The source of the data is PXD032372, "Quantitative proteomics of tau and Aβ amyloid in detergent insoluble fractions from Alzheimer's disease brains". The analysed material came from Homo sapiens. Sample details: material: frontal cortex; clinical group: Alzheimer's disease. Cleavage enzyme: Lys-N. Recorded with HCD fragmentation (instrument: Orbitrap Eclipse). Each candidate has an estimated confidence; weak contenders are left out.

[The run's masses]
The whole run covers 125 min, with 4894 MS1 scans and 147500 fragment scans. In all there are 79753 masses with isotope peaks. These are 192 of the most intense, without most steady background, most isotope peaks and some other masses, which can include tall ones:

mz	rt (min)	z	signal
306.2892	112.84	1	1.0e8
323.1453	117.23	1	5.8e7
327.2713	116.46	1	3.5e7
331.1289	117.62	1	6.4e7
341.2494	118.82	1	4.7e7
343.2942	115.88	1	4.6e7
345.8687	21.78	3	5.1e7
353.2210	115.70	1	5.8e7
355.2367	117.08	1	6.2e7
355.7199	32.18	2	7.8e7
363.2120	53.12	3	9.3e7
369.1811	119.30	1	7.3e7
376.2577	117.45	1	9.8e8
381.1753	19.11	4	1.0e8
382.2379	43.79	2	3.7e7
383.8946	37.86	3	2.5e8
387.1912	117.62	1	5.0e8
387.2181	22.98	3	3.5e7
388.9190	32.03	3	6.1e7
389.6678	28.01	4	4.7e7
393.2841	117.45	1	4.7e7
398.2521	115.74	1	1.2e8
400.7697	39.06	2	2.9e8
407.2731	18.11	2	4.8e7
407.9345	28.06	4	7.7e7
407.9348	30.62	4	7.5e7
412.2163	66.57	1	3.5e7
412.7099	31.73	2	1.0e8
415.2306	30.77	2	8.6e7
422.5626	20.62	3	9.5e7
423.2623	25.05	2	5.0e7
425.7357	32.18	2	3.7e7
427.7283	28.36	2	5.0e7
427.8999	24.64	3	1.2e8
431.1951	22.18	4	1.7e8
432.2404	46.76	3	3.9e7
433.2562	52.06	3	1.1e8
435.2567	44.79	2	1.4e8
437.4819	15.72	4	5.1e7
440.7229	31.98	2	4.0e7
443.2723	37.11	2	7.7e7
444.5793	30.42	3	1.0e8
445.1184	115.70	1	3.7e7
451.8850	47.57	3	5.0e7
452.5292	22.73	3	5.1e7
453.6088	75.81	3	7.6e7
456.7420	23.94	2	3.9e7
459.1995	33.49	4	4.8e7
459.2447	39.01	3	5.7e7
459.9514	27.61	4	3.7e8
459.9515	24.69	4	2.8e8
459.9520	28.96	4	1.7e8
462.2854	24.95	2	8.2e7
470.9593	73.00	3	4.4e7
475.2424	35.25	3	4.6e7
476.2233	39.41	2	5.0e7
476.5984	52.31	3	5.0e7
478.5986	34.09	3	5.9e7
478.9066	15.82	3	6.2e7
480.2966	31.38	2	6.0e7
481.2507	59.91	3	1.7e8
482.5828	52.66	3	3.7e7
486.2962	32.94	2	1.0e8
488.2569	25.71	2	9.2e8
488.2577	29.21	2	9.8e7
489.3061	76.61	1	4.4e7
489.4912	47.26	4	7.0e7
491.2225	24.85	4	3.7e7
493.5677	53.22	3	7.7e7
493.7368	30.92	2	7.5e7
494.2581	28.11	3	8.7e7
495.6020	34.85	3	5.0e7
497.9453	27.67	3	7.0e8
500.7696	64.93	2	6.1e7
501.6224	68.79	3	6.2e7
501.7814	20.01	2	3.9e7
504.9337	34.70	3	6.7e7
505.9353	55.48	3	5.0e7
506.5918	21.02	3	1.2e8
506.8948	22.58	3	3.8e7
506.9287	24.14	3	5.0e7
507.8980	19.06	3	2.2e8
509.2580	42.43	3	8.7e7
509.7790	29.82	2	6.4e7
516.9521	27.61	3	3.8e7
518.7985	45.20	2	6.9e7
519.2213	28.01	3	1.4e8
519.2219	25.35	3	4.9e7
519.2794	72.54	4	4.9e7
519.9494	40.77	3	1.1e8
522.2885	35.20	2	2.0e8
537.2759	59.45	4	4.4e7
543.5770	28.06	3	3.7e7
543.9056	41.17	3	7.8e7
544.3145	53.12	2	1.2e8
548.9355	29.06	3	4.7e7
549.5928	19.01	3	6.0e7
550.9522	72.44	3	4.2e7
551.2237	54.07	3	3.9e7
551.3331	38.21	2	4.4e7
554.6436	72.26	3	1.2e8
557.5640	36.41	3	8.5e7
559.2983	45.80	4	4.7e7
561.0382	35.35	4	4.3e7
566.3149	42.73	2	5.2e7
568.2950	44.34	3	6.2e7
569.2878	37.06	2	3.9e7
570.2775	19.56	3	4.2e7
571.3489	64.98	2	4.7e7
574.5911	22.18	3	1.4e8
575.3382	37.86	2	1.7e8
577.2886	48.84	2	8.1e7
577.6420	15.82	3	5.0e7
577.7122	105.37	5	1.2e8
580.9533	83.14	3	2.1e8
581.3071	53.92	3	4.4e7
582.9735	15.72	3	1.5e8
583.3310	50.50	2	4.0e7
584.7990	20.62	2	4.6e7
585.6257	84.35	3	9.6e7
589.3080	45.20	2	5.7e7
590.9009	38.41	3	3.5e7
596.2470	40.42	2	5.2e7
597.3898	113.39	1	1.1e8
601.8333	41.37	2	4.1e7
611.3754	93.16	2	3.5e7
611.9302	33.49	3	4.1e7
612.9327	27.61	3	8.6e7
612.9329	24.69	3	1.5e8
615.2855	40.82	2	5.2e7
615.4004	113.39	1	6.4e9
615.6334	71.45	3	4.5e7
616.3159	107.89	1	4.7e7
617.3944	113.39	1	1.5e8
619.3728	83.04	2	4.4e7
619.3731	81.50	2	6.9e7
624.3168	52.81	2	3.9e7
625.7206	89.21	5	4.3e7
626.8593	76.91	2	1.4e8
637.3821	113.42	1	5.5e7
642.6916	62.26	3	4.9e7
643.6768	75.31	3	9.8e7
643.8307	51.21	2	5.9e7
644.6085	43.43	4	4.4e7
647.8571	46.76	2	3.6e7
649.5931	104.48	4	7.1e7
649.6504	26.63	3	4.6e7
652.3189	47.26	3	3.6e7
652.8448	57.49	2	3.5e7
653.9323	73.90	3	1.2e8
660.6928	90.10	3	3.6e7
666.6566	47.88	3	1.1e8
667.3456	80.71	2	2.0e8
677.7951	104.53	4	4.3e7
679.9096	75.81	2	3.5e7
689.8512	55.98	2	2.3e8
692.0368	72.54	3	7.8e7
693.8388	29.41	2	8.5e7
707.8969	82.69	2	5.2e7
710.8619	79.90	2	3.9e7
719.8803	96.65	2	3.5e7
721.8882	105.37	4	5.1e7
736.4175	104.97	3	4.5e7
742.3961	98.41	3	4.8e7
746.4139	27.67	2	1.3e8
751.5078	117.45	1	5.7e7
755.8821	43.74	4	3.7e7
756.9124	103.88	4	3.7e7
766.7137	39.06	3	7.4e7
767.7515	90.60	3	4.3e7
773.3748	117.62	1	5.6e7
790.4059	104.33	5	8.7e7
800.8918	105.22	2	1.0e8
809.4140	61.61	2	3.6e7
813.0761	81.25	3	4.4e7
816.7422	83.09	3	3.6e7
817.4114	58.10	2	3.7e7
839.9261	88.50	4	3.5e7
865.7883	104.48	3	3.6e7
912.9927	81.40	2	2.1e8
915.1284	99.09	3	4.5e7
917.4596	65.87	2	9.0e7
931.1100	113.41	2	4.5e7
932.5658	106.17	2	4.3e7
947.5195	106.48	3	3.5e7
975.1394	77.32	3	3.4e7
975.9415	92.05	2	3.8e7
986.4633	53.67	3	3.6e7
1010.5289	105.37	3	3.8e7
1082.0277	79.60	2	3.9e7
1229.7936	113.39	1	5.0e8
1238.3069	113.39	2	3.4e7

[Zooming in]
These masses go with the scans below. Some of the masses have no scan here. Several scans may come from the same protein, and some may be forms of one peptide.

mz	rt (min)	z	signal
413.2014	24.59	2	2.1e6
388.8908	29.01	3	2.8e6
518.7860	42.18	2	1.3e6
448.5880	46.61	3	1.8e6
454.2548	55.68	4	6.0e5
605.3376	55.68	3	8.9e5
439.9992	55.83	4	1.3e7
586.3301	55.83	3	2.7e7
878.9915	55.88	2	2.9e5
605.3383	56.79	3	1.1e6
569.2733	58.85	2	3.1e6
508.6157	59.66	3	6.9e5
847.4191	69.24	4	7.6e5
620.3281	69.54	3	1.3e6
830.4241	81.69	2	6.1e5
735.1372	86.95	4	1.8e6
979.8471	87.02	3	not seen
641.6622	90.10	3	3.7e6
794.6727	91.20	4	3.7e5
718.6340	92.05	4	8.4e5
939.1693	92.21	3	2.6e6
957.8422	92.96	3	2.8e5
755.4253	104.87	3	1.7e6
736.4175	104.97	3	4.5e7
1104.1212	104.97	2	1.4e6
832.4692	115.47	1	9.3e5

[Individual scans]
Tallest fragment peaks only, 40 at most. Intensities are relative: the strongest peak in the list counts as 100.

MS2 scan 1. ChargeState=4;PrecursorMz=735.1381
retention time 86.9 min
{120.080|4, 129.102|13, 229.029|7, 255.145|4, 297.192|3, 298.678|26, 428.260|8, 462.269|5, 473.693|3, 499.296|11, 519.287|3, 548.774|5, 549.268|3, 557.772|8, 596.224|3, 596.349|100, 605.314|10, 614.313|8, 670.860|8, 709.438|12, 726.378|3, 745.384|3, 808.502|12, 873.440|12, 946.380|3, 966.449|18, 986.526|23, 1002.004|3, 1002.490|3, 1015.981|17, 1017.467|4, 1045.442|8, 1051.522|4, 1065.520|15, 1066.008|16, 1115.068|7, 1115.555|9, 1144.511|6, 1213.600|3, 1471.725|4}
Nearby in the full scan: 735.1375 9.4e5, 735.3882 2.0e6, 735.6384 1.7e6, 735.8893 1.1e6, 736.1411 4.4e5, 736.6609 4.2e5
Sequences that fit:
* KGYLGPEQLPDC[+57.0215]LKGC[+57.0215]DVVVIPAGVPR: high
Fragment matches:
255.145: y2-NH3
298.678: y6^2
428.260: y4
462.269: b4
499.296: y5
519.287: b5
596.349: y6
709.438: y7
745.384: b7
808.502: y8
873.440: b8
966.449: b17^2
986.526: b9
1015.981: b18^2
1065.520: b19^2
1471.725: b13

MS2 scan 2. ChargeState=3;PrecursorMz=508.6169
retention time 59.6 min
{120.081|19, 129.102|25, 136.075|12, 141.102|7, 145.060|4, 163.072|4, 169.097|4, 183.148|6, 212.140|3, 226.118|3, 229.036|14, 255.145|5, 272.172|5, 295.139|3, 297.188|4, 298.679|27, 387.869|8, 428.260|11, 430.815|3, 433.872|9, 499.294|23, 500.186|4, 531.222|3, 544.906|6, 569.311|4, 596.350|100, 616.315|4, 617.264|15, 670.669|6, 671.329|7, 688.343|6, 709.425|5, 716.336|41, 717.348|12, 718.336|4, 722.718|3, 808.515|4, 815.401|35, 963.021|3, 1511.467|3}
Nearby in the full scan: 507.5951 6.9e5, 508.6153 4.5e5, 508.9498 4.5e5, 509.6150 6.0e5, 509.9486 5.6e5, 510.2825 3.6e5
Sequences that fit:
* KGC[+57.0215]D[+57.0215]VVVIPAGVPR: low
* [+57.0215]-KGC[+57.0215]DVVVIPAGVPR: very low
* K[+57.0215]GC[+57.0215]DVVVIPAGVPR: very low
Fragment matches for the leading candidate:
169.097: b2-NH3
226.118: internal PAG
255.145: y2-NH3
272.172: y2
298.679: y6^2
428.260: y4
499.294: y5
500.186: b4-H2O
531.222: internal C[+57.0215]D[+57.0215]VV
596.350: y6
617.264: b5
688.343: a6
709.425: y7
716.336: b6
808.515: y8
815.401: b7

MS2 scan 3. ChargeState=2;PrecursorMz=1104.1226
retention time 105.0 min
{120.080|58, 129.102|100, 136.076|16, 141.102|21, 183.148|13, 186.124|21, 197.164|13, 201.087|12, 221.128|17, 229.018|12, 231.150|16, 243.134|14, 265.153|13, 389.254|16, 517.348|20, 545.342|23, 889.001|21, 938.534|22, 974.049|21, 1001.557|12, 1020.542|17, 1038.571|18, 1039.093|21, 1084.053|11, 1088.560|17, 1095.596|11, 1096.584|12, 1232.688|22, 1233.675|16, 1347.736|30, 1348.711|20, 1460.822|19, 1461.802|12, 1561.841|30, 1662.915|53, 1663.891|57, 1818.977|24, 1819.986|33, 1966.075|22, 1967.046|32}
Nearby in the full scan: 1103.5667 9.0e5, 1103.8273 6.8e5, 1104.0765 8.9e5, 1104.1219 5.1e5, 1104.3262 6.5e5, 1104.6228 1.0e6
Sequences that fit:
* KIFGVTTLDIVRANTFVAEL: high
Fragment matches:
120.080: imm(F)
201.087: internal AE
243.134: y2-H2O
389.254: b3
517.348: a5
545.342: b5
889.001: b16^2
938.534: b17^2
974.049: b18^2
1020.542: y9
1038.571: b19^2
1095.596: precursor-NH3^2
1232.688: y11
1347.736: y12
1460.822: y13
1561.841: y14
1662.915: y15
1818.977: y17
1819.986: y17 M+1
1966.075: y18

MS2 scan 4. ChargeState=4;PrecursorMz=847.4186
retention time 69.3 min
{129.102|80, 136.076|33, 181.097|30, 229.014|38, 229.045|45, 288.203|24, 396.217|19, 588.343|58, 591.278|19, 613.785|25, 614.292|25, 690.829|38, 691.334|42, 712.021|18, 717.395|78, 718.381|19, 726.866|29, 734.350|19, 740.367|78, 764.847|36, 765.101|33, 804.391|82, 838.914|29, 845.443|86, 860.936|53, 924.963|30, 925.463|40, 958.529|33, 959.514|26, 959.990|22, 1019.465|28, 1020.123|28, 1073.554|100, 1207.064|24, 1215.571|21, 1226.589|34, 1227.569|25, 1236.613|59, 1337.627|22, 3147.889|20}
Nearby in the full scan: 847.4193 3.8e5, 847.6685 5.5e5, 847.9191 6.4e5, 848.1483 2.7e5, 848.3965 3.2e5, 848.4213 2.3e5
Sequences that fit:
* KFEGEPATHTQPGVQLQSNTYDLQESNVRL: fairly high
Fragment matches:
136.076: imm(Y)
288.203: y2
588.343: y5
591.278: b5
613.785: b11^2
614.292: b11^2 M+1
690.829: b13^2
691.334: b13^2 M+1
717.395: y6
740.367: b14^2
804.391: b15^2
845.443: y7
860.936: b16^2
924.963: b17^2
925.463: b17^2 M+1
958.529: y8
1073.554: y9
1226.589: b11
1236.613: y10

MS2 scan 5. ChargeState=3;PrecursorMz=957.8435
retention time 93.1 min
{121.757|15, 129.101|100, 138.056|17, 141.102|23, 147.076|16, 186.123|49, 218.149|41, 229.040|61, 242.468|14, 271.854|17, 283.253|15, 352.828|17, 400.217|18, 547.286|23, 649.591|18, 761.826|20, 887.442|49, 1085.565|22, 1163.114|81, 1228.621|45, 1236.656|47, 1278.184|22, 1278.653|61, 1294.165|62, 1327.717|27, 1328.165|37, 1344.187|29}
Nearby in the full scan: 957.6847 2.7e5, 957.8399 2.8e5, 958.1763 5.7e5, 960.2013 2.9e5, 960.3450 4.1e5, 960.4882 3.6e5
Sequences that fit:
* [+57.0215]-KVDFPQDQLTALTGRIQEAGTEVVKA: very low
* K[+57.0215]VDFPQDQLTALTGRIQEAGTEVVKA: very low
Fragment matches for the leading candidate:
186.123: b1
218.149: y2
400.217: b3
547.286: b4
1163.114: y22^2
1228.621: b22^2
1236.656: y23^2
1294.165: y24^2

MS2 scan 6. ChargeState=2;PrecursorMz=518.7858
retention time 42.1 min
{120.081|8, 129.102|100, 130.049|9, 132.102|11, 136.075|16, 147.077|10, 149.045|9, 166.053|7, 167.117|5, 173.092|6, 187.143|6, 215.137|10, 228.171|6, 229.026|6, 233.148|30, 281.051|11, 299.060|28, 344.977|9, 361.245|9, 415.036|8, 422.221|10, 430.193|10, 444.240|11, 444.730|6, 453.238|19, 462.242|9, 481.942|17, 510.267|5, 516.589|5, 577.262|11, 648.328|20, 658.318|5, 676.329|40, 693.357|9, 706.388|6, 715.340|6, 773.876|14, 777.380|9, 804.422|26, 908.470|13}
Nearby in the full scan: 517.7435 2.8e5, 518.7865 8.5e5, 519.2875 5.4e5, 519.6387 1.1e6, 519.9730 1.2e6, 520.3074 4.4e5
Sequences that fit:
* KGEDFVKTL: high
Fragment matches:
120.081: imm(F)
132.102: y1
215.137: y2-H2O
233.148: y2
361.245: y3
430.193: b4
444.730: b8-NH3^2
453.238: b8^2
577.262: b5
658.318: b6-H2O
676.329: b6
804.422: b7
908.470: y8

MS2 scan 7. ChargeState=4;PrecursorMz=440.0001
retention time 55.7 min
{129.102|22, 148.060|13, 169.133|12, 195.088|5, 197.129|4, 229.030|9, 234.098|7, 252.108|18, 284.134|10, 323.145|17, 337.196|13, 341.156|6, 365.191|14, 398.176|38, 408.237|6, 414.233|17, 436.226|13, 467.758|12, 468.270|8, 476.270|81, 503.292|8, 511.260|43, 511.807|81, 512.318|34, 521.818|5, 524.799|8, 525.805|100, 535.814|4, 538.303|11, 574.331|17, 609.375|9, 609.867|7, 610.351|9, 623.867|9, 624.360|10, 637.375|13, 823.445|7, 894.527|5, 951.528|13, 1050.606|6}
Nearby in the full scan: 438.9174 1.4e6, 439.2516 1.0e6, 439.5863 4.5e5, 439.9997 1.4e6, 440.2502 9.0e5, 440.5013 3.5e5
Sequences that fit:
* KGLDPARVNVPVIGGHAG: fairly high
Fragment matches:
169.133: internal VP-CO
195.088: internal GH
197.129: internal VP
252.108: internal GGH
284.134: y3
323.145: y4-H2O
341.156: y4
365.191: internal IGGH
398.176: y5
414.233: b4
467.758: b9-NH3^2
476.270: b9^2
511.260: y6
525.805: b10^2
574.331: b11^2
623.867: b12^2
637.375: internal PARVNV
951.528: b9
1050.606: b10

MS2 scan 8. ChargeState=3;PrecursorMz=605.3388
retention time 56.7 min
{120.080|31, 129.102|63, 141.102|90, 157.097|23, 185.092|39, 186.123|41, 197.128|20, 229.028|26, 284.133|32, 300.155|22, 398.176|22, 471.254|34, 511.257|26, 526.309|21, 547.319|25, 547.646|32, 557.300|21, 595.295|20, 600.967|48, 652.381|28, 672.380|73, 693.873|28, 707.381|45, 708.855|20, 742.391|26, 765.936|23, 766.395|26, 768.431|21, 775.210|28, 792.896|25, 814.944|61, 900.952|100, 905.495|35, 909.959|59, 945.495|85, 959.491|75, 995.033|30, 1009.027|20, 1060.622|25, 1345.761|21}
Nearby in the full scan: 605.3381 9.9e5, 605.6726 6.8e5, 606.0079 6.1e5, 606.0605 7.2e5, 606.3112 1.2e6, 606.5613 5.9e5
Sequences that fit:
* [+57.0215]-KGLDPARVNVPVIGGHAG: very low
* K[+57.0215]GLDPARVNVPVIGGHAG: very low
* KGLD[+57.0215]PARVNVPVIGGHAG: very low
Fragment matches for the leading candidate:
186.123: b1
284.133: y3
398.176: y5
471.254: b4
511.257: y6
652.381: b12^2
672.380: y14^2
707.381: y8
765.936: b15^2
814.944: y17^2

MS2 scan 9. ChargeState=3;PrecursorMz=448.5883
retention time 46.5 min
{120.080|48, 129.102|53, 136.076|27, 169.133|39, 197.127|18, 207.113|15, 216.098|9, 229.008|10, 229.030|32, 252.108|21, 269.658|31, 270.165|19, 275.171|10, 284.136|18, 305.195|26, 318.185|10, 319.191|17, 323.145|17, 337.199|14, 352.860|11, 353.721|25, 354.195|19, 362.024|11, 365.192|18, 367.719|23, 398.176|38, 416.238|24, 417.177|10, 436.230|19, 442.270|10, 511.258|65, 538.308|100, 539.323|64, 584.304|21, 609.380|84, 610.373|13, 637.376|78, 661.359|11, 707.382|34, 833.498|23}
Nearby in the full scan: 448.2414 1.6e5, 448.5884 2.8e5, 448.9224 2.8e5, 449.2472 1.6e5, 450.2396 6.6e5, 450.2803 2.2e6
Against scan 7, the neutral mass is about 413.23 Da lighter. The peaks in common include scan 7's y3, y5 and y6. Moved by the same mass, divided by the ion's charge: scan 7's b9 to 538.308 (b5 here), b9^2 to 269.658 (b5^2 here), b10 to 637.376 (b6 here), b10^2 to 319.191 (b6^2 here), b11^2 to 367.719 (b7^2 here).
Sequences that fit:
* PARVNVPVIGGHAG: fairly high
Fragment matches:
252.108: internal GGH
269.658: b5^2
284.136: y3
319.191: b6^2
323.145: y4-H2O
354.195: y8^2
365.192: internal IGGH
367.719: b7^2
398.176: y5
416.238: y13^3
511.258: y6
538.308: b5
609.380: a6
637.376: b6
707.382: y8
833.498: b8

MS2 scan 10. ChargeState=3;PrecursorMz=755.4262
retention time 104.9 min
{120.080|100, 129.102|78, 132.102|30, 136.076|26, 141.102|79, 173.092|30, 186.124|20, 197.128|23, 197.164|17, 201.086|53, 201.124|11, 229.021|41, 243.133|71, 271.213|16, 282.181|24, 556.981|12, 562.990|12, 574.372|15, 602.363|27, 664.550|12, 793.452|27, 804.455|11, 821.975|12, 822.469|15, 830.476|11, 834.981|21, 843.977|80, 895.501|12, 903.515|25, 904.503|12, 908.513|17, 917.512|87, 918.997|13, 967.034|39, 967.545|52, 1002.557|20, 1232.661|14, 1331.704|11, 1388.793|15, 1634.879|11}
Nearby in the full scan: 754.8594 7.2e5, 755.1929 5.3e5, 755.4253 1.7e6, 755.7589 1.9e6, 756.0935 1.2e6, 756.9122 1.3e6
Sequences that fit:
* [+57.0215]-KIFGVTTLDIVRANTFVAEL: very low
* K[+57.0215]IFGVTTLDIVRANTFVAEL: very low
Fragment matches for the leading candidate:
120.080: imm(F)
132.102: y1
141.102: b2-H2O^2
173.092: internal AE-CO
186.124: b1
201.086: internal AE
201.124: internal VT
243.133: y2-H2O
271.213: a2
282.181: b2-NH3
574.372: a5
602.363: b5
793.452: b14^2
804.455: b7
834.981: b15-H2O^2
843.977: b15^2
908.513: b16-H2O^2
917.512: b16^2
967.034: b17^2
1002.557: b18^2

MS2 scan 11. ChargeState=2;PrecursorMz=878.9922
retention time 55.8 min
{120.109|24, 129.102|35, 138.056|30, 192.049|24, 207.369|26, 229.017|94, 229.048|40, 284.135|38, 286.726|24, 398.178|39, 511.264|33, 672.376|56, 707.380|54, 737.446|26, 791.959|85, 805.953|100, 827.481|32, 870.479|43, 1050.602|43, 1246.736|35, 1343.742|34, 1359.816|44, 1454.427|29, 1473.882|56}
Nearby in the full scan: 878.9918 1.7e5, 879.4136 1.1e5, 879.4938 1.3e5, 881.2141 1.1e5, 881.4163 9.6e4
Same neutral mass as scan 7, in a different charge state and at about the same time. The peaks in common include scan 7's b10, y3, y5 and y6.
Sequences that fit:
* KGLDPARVNVPVIGGHAG: fairly high
Fragment matches:
284.135: y3
398.178: y5
511.264: y6
672.376: y14^2
707.380: y8
805.953: b16^2
870.479: precursor-NH3^2
1050.602: b10
1246.736: b12
1343.742: y14
1359.816: b13
1473.882: b15

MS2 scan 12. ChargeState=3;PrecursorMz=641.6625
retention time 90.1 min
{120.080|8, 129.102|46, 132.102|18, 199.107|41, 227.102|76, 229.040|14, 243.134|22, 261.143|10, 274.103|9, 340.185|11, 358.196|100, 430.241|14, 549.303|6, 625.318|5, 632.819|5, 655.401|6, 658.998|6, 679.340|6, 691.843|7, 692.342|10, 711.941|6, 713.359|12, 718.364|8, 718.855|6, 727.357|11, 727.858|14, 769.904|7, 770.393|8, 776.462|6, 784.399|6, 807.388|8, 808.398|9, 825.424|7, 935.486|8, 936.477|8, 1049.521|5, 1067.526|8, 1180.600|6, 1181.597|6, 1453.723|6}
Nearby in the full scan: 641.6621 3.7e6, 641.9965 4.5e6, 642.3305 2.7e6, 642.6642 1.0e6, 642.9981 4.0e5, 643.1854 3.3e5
Sequences that fit:
* KVSSFEEKMISDAIPEL: fairly high
Fragment matches:
120.080: imm(F)
132.102: y1
243.134: y2-H2O
261.143: y2
274.103: internal SDA
340.185: y3-H2O
358.196: y3
549.303: b5
807.388: b7
935.486: b8

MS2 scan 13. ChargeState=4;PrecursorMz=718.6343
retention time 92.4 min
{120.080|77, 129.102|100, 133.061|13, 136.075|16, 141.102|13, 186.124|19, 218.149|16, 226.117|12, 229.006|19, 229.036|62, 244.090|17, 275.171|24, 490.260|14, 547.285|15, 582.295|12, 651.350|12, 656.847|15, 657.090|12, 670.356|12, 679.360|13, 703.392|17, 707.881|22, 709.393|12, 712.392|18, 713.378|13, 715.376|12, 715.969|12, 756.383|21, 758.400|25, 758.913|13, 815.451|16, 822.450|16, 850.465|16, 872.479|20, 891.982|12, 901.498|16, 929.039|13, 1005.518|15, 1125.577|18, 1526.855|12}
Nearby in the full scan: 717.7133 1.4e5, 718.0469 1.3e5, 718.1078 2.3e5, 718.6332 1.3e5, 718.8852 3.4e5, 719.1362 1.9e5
Sequences that fit:
* KVDFPQDQLTALTGRIQE[+57.0215]AGTEVVKA: very low
* KVDFPQDQLTALTGRIQEAGTEVVK[+57.0215]A: very low
Fragment matches for the leading candidate:
120.080: imm(F)
218.149: y2
490.260: b4
670.356: b12-NH3^2
679.360: y12^2
703.392: y7
707.881: y13^2
715.376: b6
758.400: y14^2
850.465: y16^2
891.982: y17-H2O^2

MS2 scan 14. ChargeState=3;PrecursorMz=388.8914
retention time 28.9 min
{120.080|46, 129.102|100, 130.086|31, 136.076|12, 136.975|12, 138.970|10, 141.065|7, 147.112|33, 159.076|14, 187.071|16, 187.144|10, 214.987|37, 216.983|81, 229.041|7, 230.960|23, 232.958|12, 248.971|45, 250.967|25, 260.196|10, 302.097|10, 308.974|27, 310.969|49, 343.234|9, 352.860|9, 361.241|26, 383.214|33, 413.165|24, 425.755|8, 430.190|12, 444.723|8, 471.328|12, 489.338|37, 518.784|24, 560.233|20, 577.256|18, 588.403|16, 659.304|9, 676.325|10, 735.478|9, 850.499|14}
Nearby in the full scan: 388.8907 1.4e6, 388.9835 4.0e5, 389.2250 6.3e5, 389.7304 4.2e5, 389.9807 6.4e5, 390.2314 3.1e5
Relative to scan 6, this peptide measures about 128.10 Da heavier. Recurring here: that scan's b4, b5 and b6. Moved by the same mass: that scan's y1 to 260.196 (y2 here), y2 to 361.241 (y3 here), y3 to 489.338 (y4 here).
Sequences that fit:
* KGEDFVKTLK: high
Fragment matches:
120.080: imm(F)
129.102: y1-H2O
130.086: y1-NH3
147.112: y1
159.076: internal GE-CO
187.071: internal GE
260.196: y2
302.097: internal GED
343.234: y3-H2O
361.241: y3
383.214: precursor-NH3^3
413.165: b4-NH3
425.755: y7^2
430.190: b4
444.723: b8-NH3^2
471.328: y4-H2O
489.338: y4
518.784: y9^2
560.233: b5-NH3
577.256: b5
588.403: y5
659.304: b6-NH3
676.325: b6
735.478: y6
850.499: y7

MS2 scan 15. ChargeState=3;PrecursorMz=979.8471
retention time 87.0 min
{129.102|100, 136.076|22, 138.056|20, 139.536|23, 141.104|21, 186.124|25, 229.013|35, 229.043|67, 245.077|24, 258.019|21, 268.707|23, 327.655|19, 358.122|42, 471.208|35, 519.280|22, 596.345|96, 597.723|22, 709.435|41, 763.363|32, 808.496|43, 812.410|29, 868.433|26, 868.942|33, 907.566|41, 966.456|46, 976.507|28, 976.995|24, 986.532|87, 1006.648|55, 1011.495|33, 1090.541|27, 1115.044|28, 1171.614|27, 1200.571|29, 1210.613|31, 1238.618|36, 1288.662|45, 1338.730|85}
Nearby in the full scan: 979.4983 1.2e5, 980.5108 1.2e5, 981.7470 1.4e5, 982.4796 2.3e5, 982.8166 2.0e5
Same neutral mass as scan 1, in a different charge state and at about the same time. Recurring here: scan 1's b9, b17^2, y6, y7 and y8.
Sequences that fit:
* KGYLGPEQLPDC[+57.0215]LKGC[+57.0215]DVVVIPAGVPR: fairly high
Fragment matches:
136.076: imm(Y)
186.124: b2
596.345: y6
709.435: y7
808.496: y8
907.566: y9
966.456: b17^2
976.507: y18^2
986.532: b9
1006.648: y10
1115.044: b20^2
1171.614: b21^2
1238.618: y23^2
1338.730: y13

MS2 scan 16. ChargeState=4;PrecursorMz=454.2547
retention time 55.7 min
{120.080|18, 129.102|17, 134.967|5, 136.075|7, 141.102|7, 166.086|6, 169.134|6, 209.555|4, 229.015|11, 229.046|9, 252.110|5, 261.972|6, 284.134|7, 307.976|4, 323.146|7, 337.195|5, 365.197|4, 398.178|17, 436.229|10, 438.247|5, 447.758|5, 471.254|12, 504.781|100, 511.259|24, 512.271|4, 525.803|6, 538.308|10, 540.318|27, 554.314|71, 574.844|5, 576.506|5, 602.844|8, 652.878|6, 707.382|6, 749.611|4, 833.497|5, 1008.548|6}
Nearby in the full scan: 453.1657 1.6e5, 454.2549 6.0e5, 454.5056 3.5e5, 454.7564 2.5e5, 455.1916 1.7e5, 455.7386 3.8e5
Sequences that fit:
* KGLD[+57.0215]PARVNVPVIGGHAG: very low
* [+57.0215]-KGLDPARVNVPVIGGHAG: very low
Fragment matches for the leading candidate:
141.102: b3-H2O^2
252.110: internal GGH
284.134: y3
323.146: y4-H2O
398.178: y5
447.758: b8^2
471.254: b4
504.781: b9^2
511.259: y6
538.308: internal PARVN
554.314: b10^2
602.844: b11^2
707.382: y8
1008.548: b9

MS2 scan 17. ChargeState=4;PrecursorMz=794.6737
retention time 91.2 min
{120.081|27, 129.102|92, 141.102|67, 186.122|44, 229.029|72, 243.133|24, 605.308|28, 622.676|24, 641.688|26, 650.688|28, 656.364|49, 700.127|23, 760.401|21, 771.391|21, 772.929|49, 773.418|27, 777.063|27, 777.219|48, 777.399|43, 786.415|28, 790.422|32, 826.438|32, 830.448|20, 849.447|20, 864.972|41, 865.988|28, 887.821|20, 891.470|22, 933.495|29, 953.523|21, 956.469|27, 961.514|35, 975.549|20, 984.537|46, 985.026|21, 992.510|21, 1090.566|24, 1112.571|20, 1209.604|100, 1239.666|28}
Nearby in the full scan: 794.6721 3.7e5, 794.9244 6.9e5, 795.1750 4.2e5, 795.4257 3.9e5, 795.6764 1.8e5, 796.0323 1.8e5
Sequences that fit:
* KNSPLVSRLTLYD[+57.0215]IAHTPGVAADLSHIET: very low
* K[+57.0215]NSPLVSRLTLYDIAHTPGVAADLSHIET: very low
* [+57.0215]-KNSPLVSRLTLYDIAHTPGVAADLSHIET: very low
Fragment matches for the leading candidate:
605.308: y12^2
622.676: b16^3
656.364: b17^3
772.929: b13^2
790.422: precursor-NH3^4
826.438: b23^3
864.972: b15^2
956.469: y9
1112.571: y11
1209.604: y12

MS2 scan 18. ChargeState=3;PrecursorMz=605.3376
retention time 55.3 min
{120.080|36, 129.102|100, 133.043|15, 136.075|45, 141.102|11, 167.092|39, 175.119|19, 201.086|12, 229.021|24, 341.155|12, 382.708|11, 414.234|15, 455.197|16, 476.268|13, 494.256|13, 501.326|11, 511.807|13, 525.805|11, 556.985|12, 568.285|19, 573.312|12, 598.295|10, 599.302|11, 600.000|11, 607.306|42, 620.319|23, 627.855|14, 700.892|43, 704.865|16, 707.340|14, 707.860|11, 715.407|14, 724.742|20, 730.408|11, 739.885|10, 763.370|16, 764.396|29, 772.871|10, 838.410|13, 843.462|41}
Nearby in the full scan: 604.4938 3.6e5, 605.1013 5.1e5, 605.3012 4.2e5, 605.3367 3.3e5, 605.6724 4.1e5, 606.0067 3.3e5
Sequences that fit:
* KGLDPARVNVPVIGGH[+57.0215]AG: low
Fragment matches:
141.102: b3-H2O^2
341.155: y3
382.708: y8^2
414.234: b4
455.197: y5
476.268: b9^2
494.256: b5-NH3
525.805: b10^2
568.285: y6
700.892: y14^2
764.396: y8
843.462: y17^2

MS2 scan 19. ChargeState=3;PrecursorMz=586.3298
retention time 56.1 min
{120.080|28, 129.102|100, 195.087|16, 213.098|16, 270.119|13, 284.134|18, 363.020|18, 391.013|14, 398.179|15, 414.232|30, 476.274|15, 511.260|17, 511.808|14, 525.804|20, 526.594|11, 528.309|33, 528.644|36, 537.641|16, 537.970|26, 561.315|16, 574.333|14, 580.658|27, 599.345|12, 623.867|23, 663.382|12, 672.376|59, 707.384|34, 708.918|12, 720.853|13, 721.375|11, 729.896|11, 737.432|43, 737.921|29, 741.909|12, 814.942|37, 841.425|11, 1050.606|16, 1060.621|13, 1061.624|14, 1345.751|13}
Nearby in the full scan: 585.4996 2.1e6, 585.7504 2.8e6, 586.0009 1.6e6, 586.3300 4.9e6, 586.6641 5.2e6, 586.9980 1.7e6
Same neutral mass as scan 11, in a different charge state and at about the same time. The peaks in common include that scan's b10, y3, y5, y6, y8 and y14^2.
Sequences that fit:
* KGLDPARVNVPVIGGHAG: high
Fragment matches:
195.087: internal GH
284.134: y3
398.179: y5
414.232: b4
476.274: b9^2
511.260: y6
525.804: b10^2
561.315: internal PVIGGH
574.333: b11^2
580.658: precursor-NH3^3
623.867: b12^2
672.376: y14^2
707.384: y8
708.918: b14^2
721.375: y15-NH3^2
729.896: y15^2
737.432: b15^2
814.942: y17^2
1050.606: b10

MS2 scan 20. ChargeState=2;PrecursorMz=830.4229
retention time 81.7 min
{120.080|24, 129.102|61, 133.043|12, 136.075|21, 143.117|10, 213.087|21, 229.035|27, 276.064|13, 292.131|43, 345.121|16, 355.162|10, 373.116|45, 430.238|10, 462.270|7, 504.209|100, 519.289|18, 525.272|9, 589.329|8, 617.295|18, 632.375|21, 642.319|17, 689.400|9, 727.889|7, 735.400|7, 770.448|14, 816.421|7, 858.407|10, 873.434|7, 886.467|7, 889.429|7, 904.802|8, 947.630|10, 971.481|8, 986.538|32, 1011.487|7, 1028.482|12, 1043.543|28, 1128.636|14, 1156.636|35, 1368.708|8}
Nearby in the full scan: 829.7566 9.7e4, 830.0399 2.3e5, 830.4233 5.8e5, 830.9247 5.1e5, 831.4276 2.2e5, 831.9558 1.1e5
Sequences that fit:
* AVKGYLGPEQLPDC[+57.0215]L: fairly high
Fragment matches:
133.043: imm(C(cam))
136.075: imm(Y)
143.117: a2
213.087: internal PD
276.064: internal DC[+57.0215]
292.131: y2
355.162: internal PEQ
373.116: internal PDC[+57.0215]
462.270: internal KGYL
504.209: y4
519.289: b5
617.295: y5
632.375: b6
689.400: b7
1028.482: y9
1043.543: b10
1128.636: a11
1156.636: b11
1368.708: b13

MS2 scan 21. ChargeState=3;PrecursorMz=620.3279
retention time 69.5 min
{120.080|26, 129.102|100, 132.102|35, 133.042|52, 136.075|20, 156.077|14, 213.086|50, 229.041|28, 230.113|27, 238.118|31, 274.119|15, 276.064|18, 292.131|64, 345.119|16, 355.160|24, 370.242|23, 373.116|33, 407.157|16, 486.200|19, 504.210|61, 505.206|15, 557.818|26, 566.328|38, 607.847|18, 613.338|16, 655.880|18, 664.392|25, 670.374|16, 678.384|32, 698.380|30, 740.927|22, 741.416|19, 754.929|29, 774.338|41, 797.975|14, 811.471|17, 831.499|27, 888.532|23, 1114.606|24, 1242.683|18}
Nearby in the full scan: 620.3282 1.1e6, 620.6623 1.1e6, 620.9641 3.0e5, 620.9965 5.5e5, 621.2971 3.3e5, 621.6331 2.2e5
Compared with scan 20, the neutral mass is about 199.13 Da heavier. Recurring here: that scan's y2 and y4. Shifted by that mass: that scan's b6 to 831.499 (b8 here), b7 to 888.532 (b9 here), b10 to 1242.683 (b12 here).
Sequences that fit:
* KAAVKGYLGPEQLPDC[+57.0215]L: high
Fragment matches:
132.102: y1
133.042: imm(C(cam))
136.075: imm(Y)
274.119: y2-H2O
292.131: y2
355.160: internal PEQ
370.242: b4
373.116: internal PDC[+57.0215]
407.157: y3
486.200: y4-H2O
504.210: y4
557.818: b11^2
613.338: b12-NH3^2
678.384: b13^2
831.499: b8
888.532: b9
1114.606: b11
1242.683: b12

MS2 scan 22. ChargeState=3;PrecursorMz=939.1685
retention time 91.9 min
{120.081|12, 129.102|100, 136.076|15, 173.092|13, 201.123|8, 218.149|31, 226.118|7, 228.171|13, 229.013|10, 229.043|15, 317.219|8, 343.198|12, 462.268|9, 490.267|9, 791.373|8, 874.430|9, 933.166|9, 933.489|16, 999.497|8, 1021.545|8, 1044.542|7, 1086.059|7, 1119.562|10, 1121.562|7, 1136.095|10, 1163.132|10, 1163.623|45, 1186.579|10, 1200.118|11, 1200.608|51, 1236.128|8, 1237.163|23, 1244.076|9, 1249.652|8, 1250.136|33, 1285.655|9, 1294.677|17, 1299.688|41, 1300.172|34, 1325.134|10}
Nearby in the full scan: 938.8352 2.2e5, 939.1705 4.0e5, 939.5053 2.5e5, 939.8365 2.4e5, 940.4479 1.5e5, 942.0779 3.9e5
Sequences that fit:
* KVDFPQDQLTALTGRIQ[+0.9840]EAGTEVVKA: very low
* KVDFPQDQ[+0.9840]LTALTGRIQEAGTEVVKA: very low
* KVDFPQ[+0.9840]DQLTALTGRIQEAGTEVVKA: very low
Fragment matches for the leading candidate:
120.081: imm(F)
173.092: internal TA
201.123: y2-NH3
218.149: y2
226.118: internal PQ
228.171: b2
317.219: y3
343.198: b3
490.267: b4
933.166: precursor-H2O^3
933.489: precursor-NH3^3
1021.545: b18^2
1136.095: b21^2
1163.623: y22^2
1200.608: b22^2
1237.163: y23^2
1250.136: b23^2
1285.655: y24-H2O^2
1294.677: y24^2
1299.688: b24^2

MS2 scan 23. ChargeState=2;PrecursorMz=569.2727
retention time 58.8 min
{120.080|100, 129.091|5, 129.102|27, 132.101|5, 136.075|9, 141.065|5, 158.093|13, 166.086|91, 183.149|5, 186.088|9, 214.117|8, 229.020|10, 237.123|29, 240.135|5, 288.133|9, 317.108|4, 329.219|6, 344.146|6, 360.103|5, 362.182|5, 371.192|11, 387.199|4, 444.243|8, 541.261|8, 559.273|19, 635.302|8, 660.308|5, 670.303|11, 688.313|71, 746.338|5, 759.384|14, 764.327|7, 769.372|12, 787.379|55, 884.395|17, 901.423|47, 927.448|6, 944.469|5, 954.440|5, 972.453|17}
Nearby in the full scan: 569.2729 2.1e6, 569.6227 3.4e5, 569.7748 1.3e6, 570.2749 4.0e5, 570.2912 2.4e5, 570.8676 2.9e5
Sequences that fit:
* KSLDDEVNAF: high
Fragment matches:
120.080: imm(F)
158.093: internal NA-CO
166.086: y1
186.088: internal NA
214.117: internal VN
237.123: y2
329.219: b3
344.146: internal LDD
360.103: internal DDE
444.243: b4
541.261: b5-H2O
559.273: b5
670.303: b6-H2O
688.313: b6
759.384: a7
769.372: b7-H2O
787.379: b7
884.395: b8-NH3
901.423: b8
944.469: a9
954.440: b9-H2O
972.453: b9

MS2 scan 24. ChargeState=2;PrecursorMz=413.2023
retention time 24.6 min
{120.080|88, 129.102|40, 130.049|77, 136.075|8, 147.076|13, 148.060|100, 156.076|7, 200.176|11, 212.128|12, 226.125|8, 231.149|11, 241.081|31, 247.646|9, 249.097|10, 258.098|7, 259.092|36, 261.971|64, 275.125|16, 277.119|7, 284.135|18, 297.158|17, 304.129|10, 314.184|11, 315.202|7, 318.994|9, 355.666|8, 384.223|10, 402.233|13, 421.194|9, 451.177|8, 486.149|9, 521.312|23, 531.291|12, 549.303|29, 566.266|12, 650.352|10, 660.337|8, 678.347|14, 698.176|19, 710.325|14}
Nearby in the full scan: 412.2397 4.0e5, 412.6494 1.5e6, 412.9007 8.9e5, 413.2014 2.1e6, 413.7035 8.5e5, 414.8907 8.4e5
Sequences that fit:
* KVSSFEE: medium
Fragment matches:
120.080: imm(F)
130.049: y1-H2O
148.060: y1
200.176: a2
259.092: y2-H2O
277.119: internal FE
315.202: b3
384.223: b4-H2O
402.233: b4
531.291: b5-H2O
549.303: b5
650.352: a6
660.337: b6-H2O
678.347: b6

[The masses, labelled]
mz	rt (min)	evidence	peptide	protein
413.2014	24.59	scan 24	KVSSFEE (uncertain)	MDH2, if the peptide is right
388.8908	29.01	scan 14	KGEDFVKTLK	MDH2
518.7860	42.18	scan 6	KGEDFVKTL	MDH2
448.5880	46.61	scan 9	PARVNVPVIGGHAG	MDH2
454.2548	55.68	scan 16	KGLD[+57.0215]PARVNVPVIGGHAG (only a guess)	MDH2, if the peptide is right
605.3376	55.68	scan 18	KGLDPARVNVPVIGGH[+57.0215]AG (only a guess)	MDH2, if the peptide is right
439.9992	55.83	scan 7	KGLDPARVNVPVIGGHAG	MDH2
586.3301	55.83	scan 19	KGLDPARVNVPVIGGHAG	MDH2
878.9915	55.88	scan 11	KGLDPARVNVPVIGGHAG	MDH2
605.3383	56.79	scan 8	[+57.0215]-KGLDPARVNVPVIGGHAG (only a guess)	MDH2, if the peptide is right
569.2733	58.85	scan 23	KSLDDEVNAF	SEPTIN6
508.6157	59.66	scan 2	KGC[+57.0215]D[+57.0215]VVVIPAGVPR (only a guess)	MDH2, if the peptide is right
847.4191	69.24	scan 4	KFEGEPATHTQPGVQLQSNTYDLQESNVRL	SEPTIN6
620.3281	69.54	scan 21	KAAVKGYLGPEQLPDC[+57.0215]L	MDH2
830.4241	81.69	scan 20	AVKGYLGPEQLPDC[+57.0215]L	MDH2
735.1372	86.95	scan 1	KGYLGPEQLPDC[+57.0215]LKGC[+57.0215]DVVVIPAGVPR	MDH2
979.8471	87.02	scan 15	KGYLGPEQLPDC[+57.0215]LKGC[+57.0215]DVVVIPAGVPR	MDH2
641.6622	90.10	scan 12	KVSSFEEKMISDAIPEL	MDH2
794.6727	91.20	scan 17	KNSPLVSRLTLYD[+57.0215]IAHTPGVAADLSHIET (only a guess)	MDH2, if the peptide is right
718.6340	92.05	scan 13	KVDFPQDQLTALTGRIQE[+57.0215]AGTEVVKA (only a guess)	MDH2, if the peptide is right
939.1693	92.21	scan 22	KVDFPQDQLTALTGRIQ[+0.9840]EAGTEVVKA (only a guess)	MDH2, if the peptide is right
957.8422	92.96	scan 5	[+57.0215]-KVDFPQDQLTALTGRIQEAGTEVVKA (only a guess)	MDH2, if the peptide is right
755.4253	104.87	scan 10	[+57.0215]-KIFGVTTLDIVRANTFVAEL (only a guess)	MDH2, if the peptide is right
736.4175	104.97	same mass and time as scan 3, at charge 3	KIFGVTTLDIVRANTFVAEL	MDH2
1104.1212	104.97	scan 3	KIFGVTTLDIVRANTFVAEL	MDH2
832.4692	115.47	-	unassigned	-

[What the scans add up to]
- Scans 1, 3, 6, 7, 9, 11, 12, 14, 15, 19, 20 and 21: 9 peptides of Malate dehydrogenase, mitochondrial (MDH2, P40926). These scans cover residues 74-104, 165-202, 307-323 and 329-338 of its 338 residues. Scans 2, 5, 8, 10, 13, 16, 17, 18, 22 and 24 may belong here too.
- Scans 4 and 23: 2 peptides of Septin-6 (SEPTIN6, Q14141). These scans cover residues 66-95 and 387-396 of its 434 residues.